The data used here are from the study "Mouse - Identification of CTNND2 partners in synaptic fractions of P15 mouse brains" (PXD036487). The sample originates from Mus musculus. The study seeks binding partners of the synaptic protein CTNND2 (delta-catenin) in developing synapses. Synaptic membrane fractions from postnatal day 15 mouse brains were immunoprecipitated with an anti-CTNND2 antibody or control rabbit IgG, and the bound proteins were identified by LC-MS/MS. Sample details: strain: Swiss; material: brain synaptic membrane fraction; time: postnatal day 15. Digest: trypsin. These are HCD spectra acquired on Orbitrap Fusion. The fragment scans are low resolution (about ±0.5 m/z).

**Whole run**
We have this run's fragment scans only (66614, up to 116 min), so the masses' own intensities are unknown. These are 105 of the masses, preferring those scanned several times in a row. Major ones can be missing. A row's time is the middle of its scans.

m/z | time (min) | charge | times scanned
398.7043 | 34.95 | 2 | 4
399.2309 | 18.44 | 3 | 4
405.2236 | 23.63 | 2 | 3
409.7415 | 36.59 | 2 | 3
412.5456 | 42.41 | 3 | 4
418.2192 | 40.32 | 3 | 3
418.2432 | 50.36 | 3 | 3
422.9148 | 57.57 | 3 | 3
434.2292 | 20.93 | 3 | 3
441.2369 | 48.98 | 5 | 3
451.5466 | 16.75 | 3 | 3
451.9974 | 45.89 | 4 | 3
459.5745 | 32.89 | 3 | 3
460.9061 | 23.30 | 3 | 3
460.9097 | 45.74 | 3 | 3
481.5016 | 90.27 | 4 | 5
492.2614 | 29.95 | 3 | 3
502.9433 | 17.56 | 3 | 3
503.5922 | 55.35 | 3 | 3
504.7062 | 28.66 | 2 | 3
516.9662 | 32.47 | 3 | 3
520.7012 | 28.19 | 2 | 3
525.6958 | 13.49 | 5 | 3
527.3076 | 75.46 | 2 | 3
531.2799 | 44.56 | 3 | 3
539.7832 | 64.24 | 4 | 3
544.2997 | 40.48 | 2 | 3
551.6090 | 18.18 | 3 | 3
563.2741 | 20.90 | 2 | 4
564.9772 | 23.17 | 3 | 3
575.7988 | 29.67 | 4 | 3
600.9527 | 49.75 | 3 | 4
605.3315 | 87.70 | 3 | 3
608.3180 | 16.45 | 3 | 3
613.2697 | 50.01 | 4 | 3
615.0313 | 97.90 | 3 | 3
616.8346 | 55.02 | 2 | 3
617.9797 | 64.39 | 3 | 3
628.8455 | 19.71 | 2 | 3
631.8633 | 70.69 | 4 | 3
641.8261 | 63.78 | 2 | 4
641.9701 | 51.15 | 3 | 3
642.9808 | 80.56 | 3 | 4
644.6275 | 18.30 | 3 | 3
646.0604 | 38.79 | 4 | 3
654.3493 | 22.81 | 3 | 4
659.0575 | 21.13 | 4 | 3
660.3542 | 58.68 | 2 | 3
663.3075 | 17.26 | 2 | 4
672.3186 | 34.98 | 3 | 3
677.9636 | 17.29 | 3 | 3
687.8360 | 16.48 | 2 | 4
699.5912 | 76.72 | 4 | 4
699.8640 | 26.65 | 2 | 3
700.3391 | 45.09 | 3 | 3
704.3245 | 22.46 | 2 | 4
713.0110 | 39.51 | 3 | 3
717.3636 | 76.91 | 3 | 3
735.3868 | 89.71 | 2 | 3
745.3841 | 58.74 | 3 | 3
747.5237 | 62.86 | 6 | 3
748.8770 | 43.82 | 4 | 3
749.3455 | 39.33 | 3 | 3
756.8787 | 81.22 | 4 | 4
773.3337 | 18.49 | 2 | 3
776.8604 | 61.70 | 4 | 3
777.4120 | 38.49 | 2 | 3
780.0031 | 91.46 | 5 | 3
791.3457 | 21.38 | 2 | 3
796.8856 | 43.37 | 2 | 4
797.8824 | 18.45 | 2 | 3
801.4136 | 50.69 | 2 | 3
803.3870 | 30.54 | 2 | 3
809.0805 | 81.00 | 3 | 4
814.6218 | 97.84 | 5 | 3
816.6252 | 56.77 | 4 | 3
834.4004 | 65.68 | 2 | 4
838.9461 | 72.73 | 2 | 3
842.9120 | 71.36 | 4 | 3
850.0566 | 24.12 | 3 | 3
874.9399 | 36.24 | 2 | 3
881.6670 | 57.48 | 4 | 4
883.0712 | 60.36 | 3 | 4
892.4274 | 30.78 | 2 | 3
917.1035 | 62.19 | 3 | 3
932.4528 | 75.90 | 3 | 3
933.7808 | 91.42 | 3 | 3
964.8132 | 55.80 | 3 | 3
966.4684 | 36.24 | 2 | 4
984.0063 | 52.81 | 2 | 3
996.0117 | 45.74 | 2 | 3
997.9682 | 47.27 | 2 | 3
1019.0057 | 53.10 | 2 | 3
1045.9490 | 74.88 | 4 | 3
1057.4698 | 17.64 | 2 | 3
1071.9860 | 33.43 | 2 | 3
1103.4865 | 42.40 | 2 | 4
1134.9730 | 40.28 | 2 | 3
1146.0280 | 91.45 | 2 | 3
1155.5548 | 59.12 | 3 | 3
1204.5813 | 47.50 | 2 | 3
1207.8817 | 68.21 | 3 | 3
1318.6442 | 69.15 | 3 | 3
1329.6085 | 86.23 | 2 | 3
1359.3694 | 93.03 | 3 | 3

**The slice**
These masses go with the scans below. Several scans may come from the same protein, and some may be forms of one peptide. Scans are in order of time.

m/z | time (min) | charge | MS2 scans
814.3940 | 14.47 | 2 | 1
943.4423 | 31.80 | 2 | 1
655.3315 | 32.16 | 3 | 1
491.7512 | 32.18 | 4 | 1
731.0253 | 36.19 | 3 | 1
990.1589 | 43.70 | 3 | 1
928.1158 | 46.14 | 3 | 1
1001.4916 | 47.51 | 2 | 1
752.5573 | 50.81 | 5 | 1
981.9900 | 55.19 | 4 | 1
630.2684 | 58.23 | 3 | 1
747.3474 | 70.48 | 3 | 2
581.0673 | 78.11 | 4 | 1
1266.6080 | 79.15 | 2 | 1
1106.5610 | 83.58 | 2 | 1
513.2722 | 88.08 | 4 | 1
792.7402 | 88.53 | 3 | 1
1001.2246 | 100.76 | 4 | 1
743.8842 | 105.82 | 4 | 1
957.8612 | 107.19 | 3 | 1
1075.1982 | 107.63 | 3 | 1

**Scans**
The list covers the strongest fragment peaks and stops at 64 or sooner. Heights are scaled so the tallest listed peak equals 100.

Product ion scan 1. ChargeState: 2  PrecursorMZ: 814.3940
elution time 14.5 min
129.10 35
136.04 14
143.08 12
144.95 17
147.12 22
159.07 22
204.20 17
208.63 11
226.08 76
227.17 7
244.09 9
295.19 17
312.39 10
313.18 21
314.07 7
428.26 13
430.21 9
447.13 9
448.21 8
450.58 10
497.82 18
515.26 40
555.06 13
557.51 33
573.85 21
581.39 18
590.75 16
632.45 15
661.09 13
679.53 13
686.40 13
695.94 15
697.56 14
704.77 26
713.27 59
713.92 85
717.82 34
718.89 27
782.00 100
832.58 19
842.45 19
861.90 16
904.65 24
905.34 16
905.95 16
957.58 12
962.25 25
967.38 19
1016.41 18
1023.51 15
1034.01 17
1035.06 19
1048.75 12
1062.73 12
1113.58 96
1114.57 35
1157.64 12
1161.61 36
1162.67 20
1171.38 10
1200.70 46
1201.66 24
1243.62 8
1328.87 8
Matched peaks:
y1: 147.12
y9: 1016.41
y10: 1113.58
y10²⁺: 557.51
y11: 1200.70
y13²⁺: 713.27
b4: 428.26
b5: 515.26
b9: 967.38
y1-H2O: 129.10
y10 13C: 1114.57
y11 13C: 1201.66
Proposed peptide: SDPKSPPEEQEVSAK
Conf.: 99%
Not ruled out: none close
Protein: Calcium-independent phospholipase A2-gamma (Pnpla8, Q8K1N1)

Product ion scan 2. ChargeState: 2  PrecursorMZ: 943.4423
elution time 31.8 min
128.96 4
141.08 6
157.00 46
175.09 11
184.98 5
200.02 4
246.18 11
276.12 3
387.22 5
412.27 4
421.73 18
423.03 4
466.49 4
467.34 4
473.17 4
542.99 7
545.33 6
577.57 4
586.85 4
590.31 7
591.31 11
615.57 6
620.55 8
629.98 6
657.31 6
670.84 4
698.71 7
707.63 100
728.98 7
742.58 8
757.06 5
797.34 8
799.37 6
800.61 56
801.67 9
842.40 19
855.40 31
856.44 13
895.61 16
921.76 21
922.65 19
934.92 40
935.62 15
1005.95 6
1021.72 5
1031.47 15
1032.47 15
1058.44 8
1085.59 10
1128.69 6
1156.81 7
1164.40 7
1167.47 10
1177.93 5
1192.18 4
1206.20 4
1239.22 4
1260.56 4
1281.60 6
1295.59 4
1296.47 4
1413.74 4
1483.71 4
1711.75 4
Matched peaks:
y1: 175.09
y2: 246.18
y5: 590.31
y8: 855.40
y10: 1085.59
y13: 1413.74
y13²⁺: 707.63
y15²⁺: 800.61
b6: 473.17
b11: 1031.47
b18: 1711.75
y1-H2O: 157.00
y4-NH3: 387.22
y12-NH3: 1295.59
precursor-H2O²⁺: 934.92
y8 13C: 856.44
Proposed peptide: GGGDADTRATEPPAWTGAR
Conf.: 99%
Not ruled out: none close
Protein: Serine/threonine-protein phosphatase PGAM5, mitochondrial (Pgam5, Q8BX10)

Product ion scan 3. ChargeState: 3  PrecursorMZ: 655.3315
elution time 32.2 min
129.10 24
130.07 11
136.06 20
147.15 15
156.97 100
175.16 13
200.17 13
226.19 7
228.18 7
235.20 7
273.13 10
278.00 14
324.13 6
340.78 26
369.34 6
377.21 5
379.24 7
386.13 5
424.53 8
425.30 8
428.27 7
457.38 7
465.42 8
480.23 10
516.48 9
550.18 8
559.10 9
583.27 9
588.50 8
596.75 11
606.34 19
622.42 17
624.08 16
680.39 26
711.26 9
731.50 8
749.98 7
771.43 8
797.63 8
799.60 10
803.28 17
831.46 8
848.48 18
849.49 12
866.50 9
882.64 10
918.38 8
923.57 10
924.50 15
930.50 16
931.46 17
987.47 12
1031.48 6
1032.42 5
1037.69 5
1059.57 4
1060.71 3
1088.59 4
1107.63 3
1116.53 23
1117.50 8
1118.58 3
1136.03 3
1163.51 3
Matched peaks:
y1: 175.16
y3: 369.34
y5: 583.27
y6: 680.39
y6²⁺: 340.78
y8: 848.48
y13²⁺: 711.26
b7: 771.43
b7²⁺: 386.13
b9: 987.47
b10: 1116.53
b10²⁺: 559.10
y1-H2O: 156.97
y8-NH3: 831.46
y9-H2O²⁺: 480.23
y10-H2O: 1088.59
y11-H2O²⁺: 588.50
y8 13C: 849.49
b10 13C: 1117.50
Proposed peptide: LDRGTLDSEEPAPLTHGR
Conf.: 99%
Not ruled out: none close
Protein: Inhibitory synaptic factor 2A (Insyn2a, Q3USH1)

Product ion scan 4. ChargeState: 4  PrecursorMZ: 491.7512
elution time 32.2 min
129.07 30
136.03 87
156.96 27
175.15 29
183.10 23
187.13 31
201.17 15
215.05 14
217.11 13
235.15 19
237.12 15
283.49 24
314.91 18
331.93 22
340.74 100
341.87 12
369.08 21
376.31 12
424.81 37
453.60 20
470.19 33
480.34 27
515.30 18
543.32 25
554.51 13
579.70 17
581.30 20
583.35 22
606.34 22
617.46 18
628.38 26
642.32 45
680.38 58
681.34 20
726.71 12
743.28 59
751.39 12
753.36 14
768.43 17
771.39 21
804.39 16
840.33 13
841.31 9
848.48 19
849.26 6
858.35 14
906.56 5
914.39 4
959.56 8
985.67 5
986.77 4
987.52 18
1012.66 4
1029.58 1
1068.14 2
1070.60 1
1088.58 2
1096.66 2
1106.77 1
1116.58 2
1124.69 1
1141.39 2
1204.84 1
Same neutral mass as scan 3, at another charge and at about the same time. Recurring here: scan 3's b9, b10, y1, y3, y5, y6, y6²⁺ and y8.
Matched peaks:
y1: 175.15
y3: 369.08
y4: 470.19
y5: 583.35
y6: 680.38
y6²⁺: 340.74
y7: 751.39
y7²⁺: 376.31
y8: 848.48
y8²⁺: 424.81
b5: 543.32
b7: 771.39
b8: 858.35
b9: 987.52
b10: 1116.58
y2-NH3: 215.05
y9-H2O²⁺: 480.34
y10-H2O: 1088.58
b8-H2O: 840.33
a2: 201.17
a5: 515.30
a6: 628.38
y6 13C: 681.34
Proposed peptide: LDRGTLDSEEPAPLTHGR
Conf.: 99%
Not ruled out: none close
Protein: Inhibitory synaptic factor 2A (Insyn2a, Q3USH1)

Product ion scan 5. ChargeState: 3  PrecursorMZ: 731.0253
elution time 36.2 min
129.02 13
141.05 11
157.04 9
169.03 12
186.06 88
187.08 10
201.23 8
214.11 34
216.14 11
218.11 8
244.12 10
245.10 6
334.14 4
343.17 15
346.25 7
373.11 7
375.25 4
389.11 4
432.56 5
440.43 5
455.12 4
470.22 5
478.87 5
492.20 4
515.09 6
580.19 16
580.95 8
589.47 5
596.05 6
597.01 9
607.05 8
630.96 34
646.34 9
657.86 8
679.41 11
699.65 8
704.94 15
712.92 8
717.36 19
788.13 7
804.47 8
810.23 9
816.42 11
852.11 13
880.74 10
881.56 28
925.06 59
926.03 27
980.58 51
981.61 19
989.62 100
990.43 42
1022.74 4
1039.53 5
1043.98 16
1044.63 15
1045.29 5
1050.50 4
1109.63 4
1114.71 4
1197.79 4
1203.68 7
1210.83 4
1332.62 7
Matched peaks:
y2: 218.11
y3: 346.25
y5: 646.34
y15²⁺: 881.56
y16²⁺: 925.06
y17²⁺: 989.62
b2: 214.11
b3: 343.17
b5²⁺: 244.12
y1-H2O: 129.02
y2-NH3: 201.23
y4-NH3: 492.20
y17-H2O²⁺: 980.58
b5-NH3: 470.22
a2: 186.06
y11-NH3²⁺ or y11-H2O²⁺: 657.86
Proposed peptide: NVESGEDELTSRLDHYKAK
Conf.: 90%
Not ruled out: none close
Protein: Serine/threonine-protein phosphatase PGAM5, mitochondrial (Pgam5, Q8BX10)

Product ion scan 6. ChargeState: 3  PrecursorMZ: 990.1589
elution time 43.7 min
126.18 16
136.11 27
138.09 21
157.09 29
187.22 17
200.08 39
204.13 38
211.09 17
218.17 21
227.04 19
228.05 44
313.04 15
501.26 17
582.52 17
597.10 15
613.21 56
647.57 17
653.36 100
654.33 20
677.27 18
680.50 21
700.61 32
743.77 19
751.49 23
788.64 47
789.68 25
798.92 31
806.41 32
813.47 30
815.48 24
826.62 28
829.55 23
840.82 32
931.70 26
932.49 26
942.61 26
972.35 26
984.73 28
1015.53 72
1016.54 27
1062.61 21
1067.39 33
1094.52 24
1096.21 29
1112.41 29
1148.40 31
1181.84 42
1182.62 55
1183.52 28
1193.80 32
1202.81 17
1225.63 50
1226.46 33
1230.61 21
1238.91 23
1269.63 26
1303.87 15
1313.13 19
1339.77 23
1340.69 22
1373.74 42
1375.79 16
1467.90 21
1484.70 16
Matched peaks:
y2: 218.17
y6: 613.21
y7: 700.61
y8: 813.47
y10: 1015.53
y14: 1373.74
y15²⁺: 751.49
y16²⁺: 815.48
b2: 228.05
b6: 653.36
b10: 1094.52
b13: 1339.77
b14: 1467.90
y15-NH3: 1484.70
b2-NH3: 211.09
a2 or y2-H2O: 200.08
b6 13C: 654.33
y10 13C: 1016.54
Proposed peptide: ARPSQLPEQSSSAQQN[Deamidated]GSVSDISPVQAAK
Conf.: 85%
Not ruled out: none close
Protein: Kinesin-like protein KIF2A (Kif2a, P28740)

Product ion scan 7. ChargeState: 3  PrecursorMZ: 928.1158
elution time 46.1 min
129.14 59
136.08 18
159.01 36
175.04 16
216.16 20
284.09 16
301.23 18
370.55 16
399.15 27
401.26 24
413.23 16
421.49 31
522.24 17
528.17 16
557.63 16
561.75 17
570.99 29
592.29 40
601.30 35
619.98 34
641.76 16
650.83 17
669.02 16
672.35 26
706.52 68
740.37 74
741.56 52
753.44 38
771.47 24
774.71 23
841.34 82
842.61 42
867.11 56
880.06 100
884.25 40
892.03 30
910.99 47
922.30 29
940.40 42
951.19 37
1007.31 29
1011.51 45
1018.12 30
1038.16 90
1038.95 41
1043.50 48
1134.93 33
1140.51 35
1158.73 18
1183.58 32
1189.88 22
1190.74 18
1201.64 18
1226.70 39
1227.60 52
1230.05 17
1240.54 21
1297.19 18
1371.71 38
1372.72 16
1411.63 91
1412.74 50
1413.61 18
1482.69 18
Matched peaks:
y3: 399.15
y6: 740.37
y7: 841.34
y7²⁺: 421.49
y8: 940.40
y9: 1011.51
y10: 1140.51
y10²⁺: 570.99
y11: 1227.60
y13: 1411.63
y13²⁺: 706.52
y14: 1482.69
y15³⁺: 528.17
y25²⁺: 1226.70
b6: 672.35
b7: 771.47
b11: 1043.50
b13: 1201.64
b13²⁺: 601.30
b14²⁺: 650.83
b15: 1371.71
b24²⁺: 1134.93
b7-H2O: 753.44
b14-H2O²⁺: 641.76
y1 or a2: 175.04
b11²⁺ or y15-H2O³⁺: 522.24
b13-H2O or b25-H2O²⁺: 1183.58
b15 13C: 1372.72
y13 13C: 1412.74
Proposed peptide: DSKPMLVGSGAASVAPSSEAVTPEDHSR
Conf.: 99%
Not ruled out: none close
Protein: E3 ubiquitin-protein ligase TTC3 (Ttc3, O88196)

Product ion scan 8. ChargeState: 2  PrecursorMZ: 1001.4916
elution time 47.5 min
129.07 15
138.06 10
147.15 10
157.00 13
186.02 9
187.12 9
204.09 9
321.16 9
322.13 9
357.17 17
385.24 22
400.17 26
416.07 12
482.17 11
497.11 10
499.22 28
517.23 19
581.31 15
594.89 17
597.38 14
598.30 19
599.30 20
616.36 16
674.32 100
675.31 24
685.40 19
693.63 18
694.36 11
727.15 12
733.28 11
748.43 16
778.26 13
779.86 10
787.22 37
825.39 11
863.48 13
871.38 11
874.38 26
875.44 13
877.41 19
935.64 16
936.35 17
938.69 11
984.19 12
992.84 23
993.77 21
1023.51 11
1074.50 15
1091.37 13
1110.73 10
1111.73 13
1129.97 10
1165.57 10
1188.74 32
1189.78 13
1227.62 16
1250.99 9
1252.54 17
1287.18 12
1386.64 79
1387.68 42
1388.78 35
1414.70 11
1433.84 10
Matched peaks:
y1: 147.15
y2: 204.09
y7: 674.32
y8: 787.22
y9: 874.38
y11: 1074.50
y12: 1188.74
y12²⁺: 594.89
y14: 1386.64
b4: 416.07
b5: 517.23
b6: 616.36
y1-H2O: 129.07
y2-NH3: 187.12
b5-H2O: 499.22
b6-H2O: 598.30
b6-NH3: 599.30
a2 or y2-H2O: 186.02
y7 13C: 675.31
y9 13C: 875.44
y12 13C: 1189.78
y14 13C: 1387.68
Proposed peptide: VNSDTVPTNTVSLPSGDNGK
Conf.: 98%
Not ruled out: none close
Protein: Teneurin-3 (Tenm3, Q9WTS6)

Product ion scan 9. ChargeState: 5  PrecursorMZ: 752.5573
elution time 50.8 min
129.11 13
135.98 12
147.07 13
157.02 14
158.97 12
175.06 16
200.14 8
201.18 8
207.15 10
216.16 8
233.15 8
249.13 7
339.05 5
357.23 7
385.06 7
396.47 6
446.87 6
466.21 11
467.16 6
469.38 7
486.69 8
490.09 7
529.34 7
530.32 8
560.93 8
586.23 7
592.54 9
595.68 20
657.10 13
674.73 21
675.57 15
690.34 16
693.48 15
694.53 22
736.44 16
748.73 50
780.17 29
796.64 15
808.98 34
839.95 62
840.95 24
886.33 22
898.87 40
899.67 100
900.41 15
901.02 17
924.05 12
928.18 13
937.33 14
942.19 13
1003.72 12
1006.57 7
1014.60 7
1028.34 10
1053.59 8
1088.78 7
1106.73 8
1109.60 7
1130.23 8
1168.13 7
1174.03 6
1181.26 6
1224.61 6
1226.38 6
Matched peaks: no ion series assigned
Proposed peptide: unassigned

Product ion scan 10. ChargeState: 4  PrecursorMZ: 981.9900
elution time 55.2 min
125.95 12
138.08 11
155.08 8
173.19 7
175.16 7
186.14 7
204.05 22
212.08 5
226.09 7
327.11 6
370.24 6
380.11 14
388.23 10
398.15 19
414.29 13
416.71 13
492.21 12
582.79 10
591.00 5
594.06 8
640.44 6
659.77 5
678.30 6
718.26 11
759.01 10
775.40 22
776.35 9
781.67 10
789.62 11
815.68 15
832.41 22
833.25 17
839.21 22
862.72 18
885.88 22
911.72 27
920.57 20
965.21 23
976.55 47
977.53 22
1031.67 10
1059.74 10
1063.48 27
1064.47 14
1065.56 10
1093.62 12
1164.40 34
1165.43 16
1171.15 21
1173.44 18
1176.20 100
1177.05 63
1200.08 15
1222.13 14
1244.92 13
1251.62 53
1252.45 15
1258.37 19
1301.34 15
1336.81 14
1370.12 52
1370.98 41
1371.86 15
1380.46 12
Matched peaks:
y3²⁺: 226.09
y6: 832.41
y6²⁺: 416.71
b10: 976.55
y5-NH3: 718.26
b2-NH3: 186.14
b12 or y18²⁺: 1164.40
b10 13C: 977.53
Proposed peptide: N[Deamidated]SSQGSVDLSMGLSSFISRRHLQLSFQEPHFYLR
Conf.: 60%
Not ruled out: NSSQ[Deamidated]GSVDLSMGLSSFISRRHLQLSFQEPHFYLR, 15%
Protein: Forkhead box protein K1 (Foxk1, P42128), if the peptide is right

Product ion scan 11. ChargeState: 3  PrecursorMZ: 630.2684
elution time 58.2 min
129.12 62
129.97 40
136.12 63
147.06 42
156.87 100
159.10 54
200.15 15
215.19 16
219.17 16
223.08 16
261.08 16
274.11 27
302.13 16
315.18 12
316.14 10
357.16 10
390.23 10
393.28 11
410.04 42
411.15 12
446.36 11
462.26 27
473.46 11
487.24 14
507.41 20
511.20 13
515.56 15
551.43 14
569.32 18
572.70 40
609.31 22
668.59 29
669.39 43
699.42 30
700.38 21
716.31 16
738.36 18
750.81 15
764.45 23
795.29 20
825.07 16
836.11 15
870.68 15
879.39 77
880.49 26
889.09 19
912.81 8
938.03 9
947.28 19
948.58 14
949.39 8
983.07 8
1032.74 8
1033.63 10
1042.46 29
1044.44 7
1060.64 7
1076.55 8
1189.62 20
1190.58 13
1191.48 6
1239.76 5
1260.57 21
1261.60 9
Matched peaks:
y1: 147.06
y3: 462.26
y6: 764.45
y8: 1042.46
y9: 1189.62
y10: 1260.57
y11²⁺: 699.42
y13²⁺: 836.11
b2: 219.17
b5²⁺: 315.18
y1-H2O: 129.12
y7 or y14²⁺: 879.39
Imm-Y: 136.12
Imm-W: 159.10
y9 13C: 1190.58
y10 13C: 1261.60
Proposed peptide: MSWSHAFYDSNTWEK
Conf.: 99%
Not ruled out: none close
Protein: Calcium-independent phospholipase A2-gamma (Pnpla8, Q8K1N1)

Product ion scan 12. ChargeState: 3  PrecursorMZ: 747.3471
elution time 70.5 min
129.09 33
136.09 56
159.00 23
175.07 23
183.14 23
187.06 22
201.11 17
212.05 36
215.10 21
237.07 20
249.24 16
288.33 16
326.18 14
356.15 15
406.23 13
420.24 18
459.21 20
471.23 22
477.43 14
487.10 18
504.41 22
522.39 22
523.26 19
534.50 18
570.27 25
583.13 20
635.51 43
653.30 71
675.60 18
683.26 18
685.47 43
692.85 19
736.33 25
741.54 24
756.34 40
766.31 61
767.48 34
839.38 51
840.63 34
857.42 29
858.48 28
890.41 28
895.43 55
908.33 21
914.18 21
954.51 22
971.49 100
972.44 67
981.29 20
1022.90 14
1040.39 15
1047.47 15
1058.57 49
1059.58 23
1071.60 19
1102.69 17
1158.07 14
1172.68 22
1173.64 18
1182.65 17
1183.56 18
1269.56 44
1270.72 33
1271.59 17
Matched peaks:
y1: 175.07
y2: 288.33
y4: 522.39
y5: 653.30
y6: 766.31
y7: 895.43
y8: 1058.57
y9: 1172.68
y10: 1269.56
y10²⁺: 635.51
b3: 356.15
b4: 471.23
b5: 570.27
b6: 685.47
b7: 756.34
b8: 857.42
b9: 971.49
b11: 1182.65
b8-H2O: 839.38
b9-H2O²⁺: 477.43
a1: 129.09
precursor-H2O³⁺: 741.54
Imm-Y: 136.09
y6 13C: 767.48
b9 13C: 972.44
y8 13C: 1059.58
y9 13C: 1173.64
y10 13C: 1270.72
Proposed peptide: RAQDVDATNPNYEIMCMIR
Conf.: 99%
Not ruled out: none close
Protein: Kinesin-like protein KIF2A (Kif2a, P28740)

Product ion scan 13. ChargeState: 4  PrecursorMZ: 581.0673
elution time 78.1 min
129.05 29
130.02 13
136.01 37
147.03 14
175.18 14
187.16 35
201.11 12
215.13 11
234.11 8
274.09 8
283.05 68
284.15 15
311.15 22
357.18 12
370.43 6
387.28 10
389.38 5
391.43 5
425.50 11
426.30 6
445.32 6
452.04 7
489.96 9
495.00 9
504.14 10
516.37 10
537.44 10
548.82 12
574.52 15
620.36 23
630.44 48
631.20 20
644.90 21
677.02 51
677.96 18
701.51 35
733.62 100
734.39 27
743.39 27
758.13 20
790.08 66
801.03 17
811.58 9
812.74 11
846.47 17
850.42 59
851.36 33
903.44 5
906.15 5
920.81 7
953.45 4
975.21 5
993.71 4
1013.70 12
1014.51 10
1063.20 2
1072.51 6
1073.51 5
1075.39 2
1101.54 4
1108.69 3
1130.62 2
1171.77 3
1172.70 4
Matched peaks:
y1: 175.18
y2: 274.09
y3: 387.28
y4: 516.37
y5: 630.44
y6: 743.39
b11²⁺: 620.36
b12²⁺: 677.02
b13²⁺: 733.62
b14²⁺: 790.08
b15²⁺: 846.47
b16²⁺: 903.44
y3-NH3: 370.43
b2-H2O: 187.16
Proposed peptide: GM[Oxidation]NRDDRIHGALLILNELVR
Conf.: 90%
Not ruled out: none close
Protein: Serine/threonine-protein kinase mTOR (Mtor, Q9JLN9)

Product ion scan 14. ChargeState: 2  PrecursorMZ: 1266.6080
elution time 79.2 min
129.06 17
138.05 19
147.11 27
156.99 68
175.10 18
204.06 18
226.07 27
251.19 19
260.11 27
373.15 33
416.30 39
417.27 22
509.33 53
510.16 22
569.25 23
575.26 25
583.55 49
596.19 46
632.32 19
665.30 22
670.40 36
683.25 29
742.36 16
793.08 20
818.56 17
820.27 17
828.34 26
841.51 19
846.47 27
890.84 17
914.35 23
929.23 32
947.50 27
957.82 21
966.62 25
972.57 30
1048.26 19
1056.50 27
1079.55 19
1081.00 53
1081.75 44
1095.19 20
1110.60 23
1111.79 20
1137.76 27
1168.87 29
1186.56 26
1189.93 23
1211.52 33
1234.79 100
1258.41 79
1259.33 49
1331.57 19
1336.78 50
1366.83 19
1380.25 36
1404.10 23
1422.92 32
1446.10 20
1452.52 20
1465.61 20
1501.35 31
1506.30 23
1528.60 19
Matched peaks:
y1: 147.11
y2: 260.11
y3: 373.15
y5: 583.55
y6: 670.40
y14: 1422.92
y20²⁺: 1081.00
y21²⁺: 1137.76
b4: 509.33
b5: 596.19
b6: 683.25
b7: 846.47
b8: 947.50
b9: 1110.60
b10: 1211.52
y1-H2O: 129.06
b6-H2O: 665.30
b7-H2O: 828.34
b8-H2O or y9: 929.23
precursor-NH3²⁺: 1258.41
b4 13C: 510.16
b9 13C: 1111.79
Proposed peptide: [Acetyl]-TDIHSSYTYTGSM[Oxidation]TSATSPIILK
Conf.: 99%
Not ruled out: none close
Protein: Isoform 3 of Catenin alpha-2 (Ctnna2, Q61301-3)

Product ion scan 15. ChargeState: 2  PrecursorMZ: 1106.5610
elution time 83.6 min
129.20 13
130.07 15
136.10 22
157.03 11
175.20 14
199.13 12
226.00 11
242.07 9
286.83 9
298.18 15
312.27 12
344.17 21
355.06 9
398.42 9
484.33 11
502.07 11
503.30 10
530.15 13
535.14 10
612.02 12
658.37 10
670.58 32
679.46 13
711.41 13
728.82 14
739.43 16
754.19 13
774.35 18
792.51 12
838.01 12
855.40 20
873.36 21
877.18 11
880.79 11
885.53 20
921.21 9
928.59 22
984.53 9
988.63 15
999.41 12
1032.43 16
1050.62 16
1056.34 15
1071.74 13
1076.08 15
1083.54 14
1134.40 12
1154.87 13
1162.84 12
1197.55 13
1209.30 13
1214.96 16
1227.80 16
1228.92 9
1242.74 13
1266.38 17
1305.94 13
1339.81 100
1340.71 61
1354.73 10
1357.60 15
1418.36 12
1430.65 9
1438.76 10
Matched peaks:
y1: 175.20
y8: 885.53
y11: 1242.74
y12: 1339.81
y12²⁺: 670.58
y13: 1438.76
b3: 344.17
b4: 530.15
b6: 774.35
b7: 873.36
y6-H2O: 711.41
b2-NH3: 199.13
b7-H2O: 855.40
y12 13C: 1340.71
Proposed peptide: SQQWEDVPPIFGVQQQVAR
Conf.: 99%
Not ruled out: none close
Protein: Teneurin-3 (Tenm3, Q9WTS6)

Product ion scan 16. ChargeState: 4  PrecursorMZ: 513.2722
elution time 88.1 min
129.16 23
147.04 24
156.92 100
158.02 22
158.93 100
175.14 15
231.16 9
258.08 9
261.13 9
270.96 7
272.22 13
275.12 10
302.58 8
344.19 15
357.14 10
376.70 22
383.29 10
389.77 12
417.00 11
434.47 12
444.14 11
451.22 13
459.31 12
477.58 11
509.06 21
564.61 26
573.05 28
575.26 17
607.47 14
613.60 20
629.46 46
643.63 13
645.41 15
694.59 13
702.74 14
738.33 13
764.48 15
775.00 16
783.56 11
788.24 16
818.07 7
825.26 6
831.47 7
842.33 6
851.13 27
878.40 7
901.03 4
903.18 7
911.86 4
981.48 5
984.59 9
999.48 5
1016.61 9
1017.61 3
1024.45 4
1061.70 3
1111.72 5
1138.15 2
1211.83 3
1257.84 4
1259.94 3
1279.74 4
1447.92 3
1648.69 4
Matched peaks:
y1: 147.04
y2: 275.12
y6: 788.24
y7²⁺: 451.22
y8: 1016.61
y8²⁺: 509.06
y9²⁺: 573.05
y10: 1257.84
y10²⁺: 629.46
y11²⁺: 702.74
b2: 231.16
b3: 344.19
b4: 459.31
b5: 645.41
b9²⁺: 575.26
b13²⁺: 831.47
y1-H2O: 129.16
y2-NH3: 258.08
y8-NH3: 999.48
y14-H2O²⁺: 901.03
Imm-W: 158.93
y8 13C: 1017.61
Proposed peptide: TELDWFLQDLDREIKK at M+1
Conf.: 99%
Not ruled out: none close
Protein: E3 ubiquitin-protein ligase TTC3 (Ttc3, O88196)

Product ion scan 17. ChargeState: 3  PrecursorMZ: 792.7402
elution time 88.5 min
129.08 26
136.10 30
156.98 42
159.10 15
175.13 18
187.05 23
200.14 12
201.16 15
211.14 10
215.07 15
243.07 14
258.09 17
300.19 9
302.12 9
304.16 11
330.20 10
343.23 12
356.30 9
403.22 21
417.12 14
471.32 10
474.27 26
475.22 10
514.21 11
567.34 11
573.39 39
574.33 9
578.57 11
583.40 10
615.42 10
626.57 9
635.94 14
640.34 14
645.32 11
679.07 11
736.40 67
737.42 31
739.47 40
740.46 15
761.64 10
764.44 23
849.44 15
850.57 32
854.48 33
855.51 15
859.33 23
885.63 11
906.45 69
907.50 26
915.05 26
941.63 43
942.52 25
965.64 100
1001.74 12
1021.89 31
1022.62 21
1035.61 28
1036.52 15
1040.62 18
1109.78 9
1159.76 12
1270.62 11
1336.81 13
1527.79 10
Matched peaks:
y1: 175.13
y2: 304.16
y3: 403.22
y4: 474.27
y5: 573.39
y6: 736.40
y7: 849.44
y8: 906.45
y9: 1035.61
b6: 640.34
b7: 739.47
b8: 854.48
b9: 941.63
b9²⁺: 471.32
b10: 1040.62
b11²⁺: 578.57
b12: 1270.62
b12²⁺: 635.94
b15: 1527.79
b15²⁺: 764.44
b10-H2O: 1022.62
y1-H2O or a2: 156.98
Imm-Y: 136.10
y4 13C: 475.22
y5 13C: 574.33
y6 13C: 737.42
b7 13C: 740.46
b8 13C: 855.51
y8 13C: 907.50
b9 13C: 942.52
y9 13C: 1036.52
Proposed peptide: ALARDLVDSVDDAEGLYVAVER
Conf.: 99%
Not ruled out: none close
Protein: Beclin 1-associated autophagy-related key regulator (Atg14, Q8CDJ3)

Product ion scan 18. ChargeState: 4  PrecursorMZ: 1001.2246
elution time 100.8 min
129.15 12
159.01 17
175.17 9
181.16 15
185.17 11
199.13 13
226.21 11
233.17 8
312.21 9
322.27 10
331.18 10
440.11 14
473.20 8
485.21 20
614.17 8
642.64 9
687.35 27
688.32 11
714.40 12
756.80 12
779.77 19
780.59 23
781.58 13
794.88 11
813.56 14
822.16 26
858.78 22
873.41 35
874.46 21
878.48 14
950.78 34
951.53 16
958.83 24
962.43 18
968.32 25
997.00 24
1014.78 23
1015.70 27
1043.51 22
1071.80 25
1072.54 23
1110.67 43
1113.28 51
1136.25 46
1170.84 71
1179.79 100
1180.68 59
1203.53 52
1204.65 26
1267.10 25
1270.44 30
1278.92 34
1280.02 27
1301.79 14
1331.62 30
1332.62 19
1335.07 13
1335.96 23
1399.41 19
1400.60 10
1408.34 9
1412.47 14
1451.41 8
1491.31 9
Matched peaks:
y1: 175.17
y2: 322.27
y3: 485.21
y5: 687.35
y6: 873.41
y9: 1203.53
y10: 1331.62
y13²⁺: 822.16
b2: 226.21
b15²⁺: 858.78
b17²⁺: 950.78
b18²⁺: 1014.78
b19²⁺: 1071.80
b20²⁺: 1136.25
b21²⁺: 1179.79
b23²⁺: 1278.92
b24²⁺: 1335.07
b25²⁺: 1399.41
b26³⁺: 962.43
b28³⁺: 1043.51
b21-H2O²⁺: 1170.84
Imm-W: 159.01
y5 13C: 688.32
y6 13C: 874.46
y9 13C: 1204.65
y10 13C: 1332.62
Proposed peptide: KPPLFNMNAMSALYHIAQNESPTLQSNEWSDYFR at M+2
Conf.: 65%
Not ruled out: KPPLFNMN[Deamidated]AMSALYHIAQNESPTLQSNEWSDYFR at M+1, 10%; KPPLFN[Deamidated]MNAMSALYHIAQNESPTLQSNEWSDYFR at M+1, 10%
Protein: Serine/threonine-protein kinase TAO1 (Taok1, Q5F2E8)

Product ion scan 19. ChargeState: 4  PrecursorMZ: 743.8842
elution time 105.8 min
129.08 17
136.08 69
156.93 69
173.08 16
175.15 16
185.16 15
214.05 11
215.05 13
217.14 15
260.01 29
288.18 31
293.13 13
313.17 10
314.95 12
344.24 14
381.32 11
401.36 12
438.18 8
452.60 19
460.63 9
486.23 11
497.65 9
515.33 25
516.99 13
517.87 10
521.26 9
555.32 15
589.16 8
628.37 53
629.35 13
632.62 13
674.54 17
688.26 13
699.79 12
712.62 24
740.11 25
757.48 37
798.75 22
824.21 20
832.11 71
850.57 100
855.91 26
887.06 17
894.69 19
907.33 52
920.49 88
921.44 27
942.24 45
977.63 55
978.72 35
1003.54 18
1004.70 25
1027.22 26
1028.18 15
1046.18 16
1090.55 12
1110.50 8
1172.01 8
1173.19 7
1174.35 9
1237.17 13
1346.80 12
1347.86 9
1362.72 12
Matched peaks:
y1: 175.15
y2: 288.18
y3: 401.36
y4: 515.33
y5: 628.37
y5²⁺: 314.95
y6: 757.48
y7: 920.49
y9: 1090.55
b13²⁺: 832.11
b15²⁺: 942.24
b16²⁺: 977.63
b17²⁺: 1027.22
b4-H2O: 486.23
Imm-Y: 136.08
y5 13C: 629.35
y7 13C: 921.44
Proposed peptide: TWSEKDLRELFEQYGAVYEINILR
Conf.: 99%
Not ruled out: none close
Protein: CUGBP Elav-like family member 1 (Celf1, P28659)

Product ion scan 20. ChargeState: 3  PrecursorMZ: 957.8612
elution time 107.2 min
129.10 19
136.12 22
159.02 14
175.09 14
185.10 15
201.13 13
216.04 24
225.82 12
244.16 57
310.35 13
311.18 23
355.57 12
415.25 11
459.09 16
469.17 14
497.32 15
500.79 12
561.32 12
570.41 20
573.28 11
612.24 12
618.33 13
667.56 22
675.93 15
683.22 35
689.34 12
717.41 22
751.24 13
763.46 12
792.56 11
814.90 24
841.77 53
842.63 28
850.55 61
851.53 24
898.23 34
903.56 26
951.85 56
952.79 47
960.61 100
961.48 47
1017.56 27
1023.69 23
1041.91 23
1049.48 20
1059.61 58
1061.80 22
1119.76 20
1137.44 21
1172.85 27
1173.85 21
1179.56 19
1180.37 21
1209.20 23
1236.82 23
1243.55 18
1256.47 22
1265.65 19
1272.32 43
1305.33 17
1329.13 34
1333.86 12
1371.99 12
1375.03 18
Matched peaks:
y2: 244.16
y6: 570.41
y9: 903.56
y10: 960.61
y11: 1059.61
y12: 1172.85
y21²⁺: 1049.48
y24²⁺: 1236.82
y25²⁺: 1272.32
y26²⁺: 1329.13
b2: 216.04
b9: 1017.56
b14²⁺: 751.24
b15²⁺: 814.90
b16²⁺: 850.55
b23²⁺: 1180.37
b25²⁺: 1265.65
y1-H2O: 129.10
b3-H2O: 311.18
b5-NH3: 497.32
b17-H2O²⁺: 898.23
precursor-H2O³⁺: 951.85
Imm-Y: 136.12
y10 13C: 961.48
y12 13C: 1173.85
Proposed peptide: QSIANFLSRPTEGVQALVGGYIGGLVPK
Conf.: 99%
Not ruled out: none close
Protein: Calcium-independent phospholipase A2-gamma (Pnpla8, Q8K1N1)

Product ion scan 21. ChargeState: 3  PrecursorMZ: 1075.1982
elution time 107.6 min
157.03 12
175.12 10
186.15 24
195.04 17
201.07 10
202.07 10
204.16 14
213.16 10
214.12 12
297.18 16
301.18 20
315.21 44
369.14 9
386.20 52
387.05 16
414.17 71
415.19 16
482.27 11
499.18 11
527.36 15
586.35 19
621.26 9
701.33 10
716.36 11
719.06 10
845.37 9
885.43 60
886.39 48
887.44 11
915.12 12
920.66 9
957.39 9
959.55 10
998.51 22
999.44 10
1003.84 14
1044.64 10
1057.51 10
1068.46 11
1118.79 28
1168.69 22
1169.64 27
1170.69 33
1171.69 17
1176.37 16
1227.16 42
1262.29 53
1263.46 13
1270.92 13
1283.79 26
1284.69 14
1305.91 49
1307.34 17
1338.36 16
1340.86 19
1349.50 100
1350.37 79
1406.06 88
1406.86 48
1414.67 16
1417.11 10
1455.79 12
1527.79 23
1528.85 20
Matched peaks:
y1: 175.12
y4: 586.35
y5: 701.33
y7: 885.43
y8: 998.51
y10: 1168.69
y11: 1283.79
y13: 1527.79
y17²⁺: 1003.84
y18²⁺: 1068.46
y19²⁺: 1118.79
y20²⁺: 1176.37
y23²⁺: 1305.91
y24²⁺: 1349.50
y25²⁺: 1406.06
b2: 201.07
b3: 315.21
b4: 414.17
b5: 527.36
b20²⁺: 1057.51
b3-H2O: 297.18
y22²⁺ or b24²⁺: 1262.29
b4 13C: 415.19
y8 13C: 999.44
y11 13C: 1284.69
y13 13C: 1528.85
Proposed peptide: LSNVISSATDTEEVHIMLDGLLPSDTYFR
Conf.: 99%
Not ruled out: none close
Protein: Calcium-independent phospholipase A2-gamma (Pnpla8, Q8K1N1)

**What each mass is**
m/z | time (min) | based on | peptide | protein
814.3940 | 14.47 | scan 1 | SDPKSPPEEQEVSAK | Pnpla8
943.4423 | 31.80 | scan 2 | GGGDADTRATEPPAWTGAR | Pgam5
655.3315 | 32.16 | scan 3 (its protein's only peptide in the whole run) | LDRGTLDSEEPAPLTHGR | Insyn2a (rests on one peptide)
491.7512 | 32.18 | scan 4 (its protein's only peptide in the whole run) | LDRGTLDSEEPAPLTHGR | Insyn2a (rests on one peptide)
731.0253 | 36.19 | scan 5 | NVESGEDELTSRLDHYKAK | Pgam5
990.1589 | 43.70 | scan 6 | ARPSQLPEQSSSAQQN[Deamidated]GSVSDISPVQAAK | Kif2a
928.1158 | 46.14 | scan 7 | DSKPMLVGSGAASVAPSSEAVTPEDHSR | Ttc3
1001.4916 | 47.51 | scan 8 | VNSDTVPTNTVSLPSGDNGK | Tenm3
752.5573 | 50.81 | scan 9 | not assigned | -
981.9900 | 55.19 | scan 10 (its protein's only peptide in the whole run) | N[Deamidated]SSQGSVDLSMGLSSFISRRHLQLSFQEPHFYLR (uncertain) | Foxk1, if the peptide is right (rests on one peptide)
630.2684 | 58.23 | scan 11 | MSWSHAFYDSNTWEK | Pnpla8
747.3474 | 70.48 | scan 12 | RAQDVDATNPNYEIMCMIR | Kif2a
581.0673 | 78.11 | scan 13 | GM[Oxidation]NRDDRIHGALLILNELVR | Mtor
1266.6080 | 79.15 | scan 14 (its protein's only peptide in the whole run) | [Acetyl]-TDIHSSYTYTGSM[Oxidation]TSATSPIILK | Ctnna2 (rests on one peptide)
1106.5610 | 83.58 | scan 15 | SQQWEDVPPIFGVQQQVAR | Tenm3
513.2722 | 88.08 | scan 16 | TELDWFLQDLDREIKK at M+1 | Ttc3
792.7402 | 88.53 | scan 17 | ALARDLVDSVDDAEGLYVAVER | Atg14
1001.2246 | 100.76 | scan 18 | KPPLFNMNAMSALYHIAQNESPTLQSNEWSDYFR at M+2 (uncertain) | Taok1
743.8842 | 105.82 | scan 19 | TWSEKDLRELFEQYGAVYEINILR | Celf1
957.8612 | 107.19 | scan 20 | QSIANFLSRPTEGVQALVGGYIGGLVPK | Pnpla8
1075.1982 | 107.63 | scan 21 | LSNVISSATDTEEVHIMLDGLLPSDTYFR | Pnpla8

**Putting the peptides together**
- Scans 1, 11, 20 and 21: 4 peptides of Calcium-independent phospholipase A2-gamma (Pnpla8, Q8K1N1). These scans cover residues 279-306, 309-323, 519-533 and 674-702 of its 776 residues.
- Scans 2 and 5: 2 peptides of Serine/threonine-protein phosphatase PGAM5, mitochondrial (Pgam5, Q8BX10). These scans cover residues 33-51 and 76-94 of its 288 residues.
- Scans 6 and 12: 2 peptides of Kinesin-like protein KIF2A (Kif2a, P28740). These scans cover residues 117-145 and 183-201 of its 705 residues.
- Scans 7 and 16: 2 peptides of E3 ubiquitin-protein ligase TTC3 (Ttc3, O88196). These scans cover residues 1030-1057 and 1527-1542 of its 1979 residues.
- Scans 8 and 15: 2 peptides of Teneurin-3 (Tenm3, Q9WTS6). These scans cover residues 353-372 and 2457-2475 of its 2715 residues.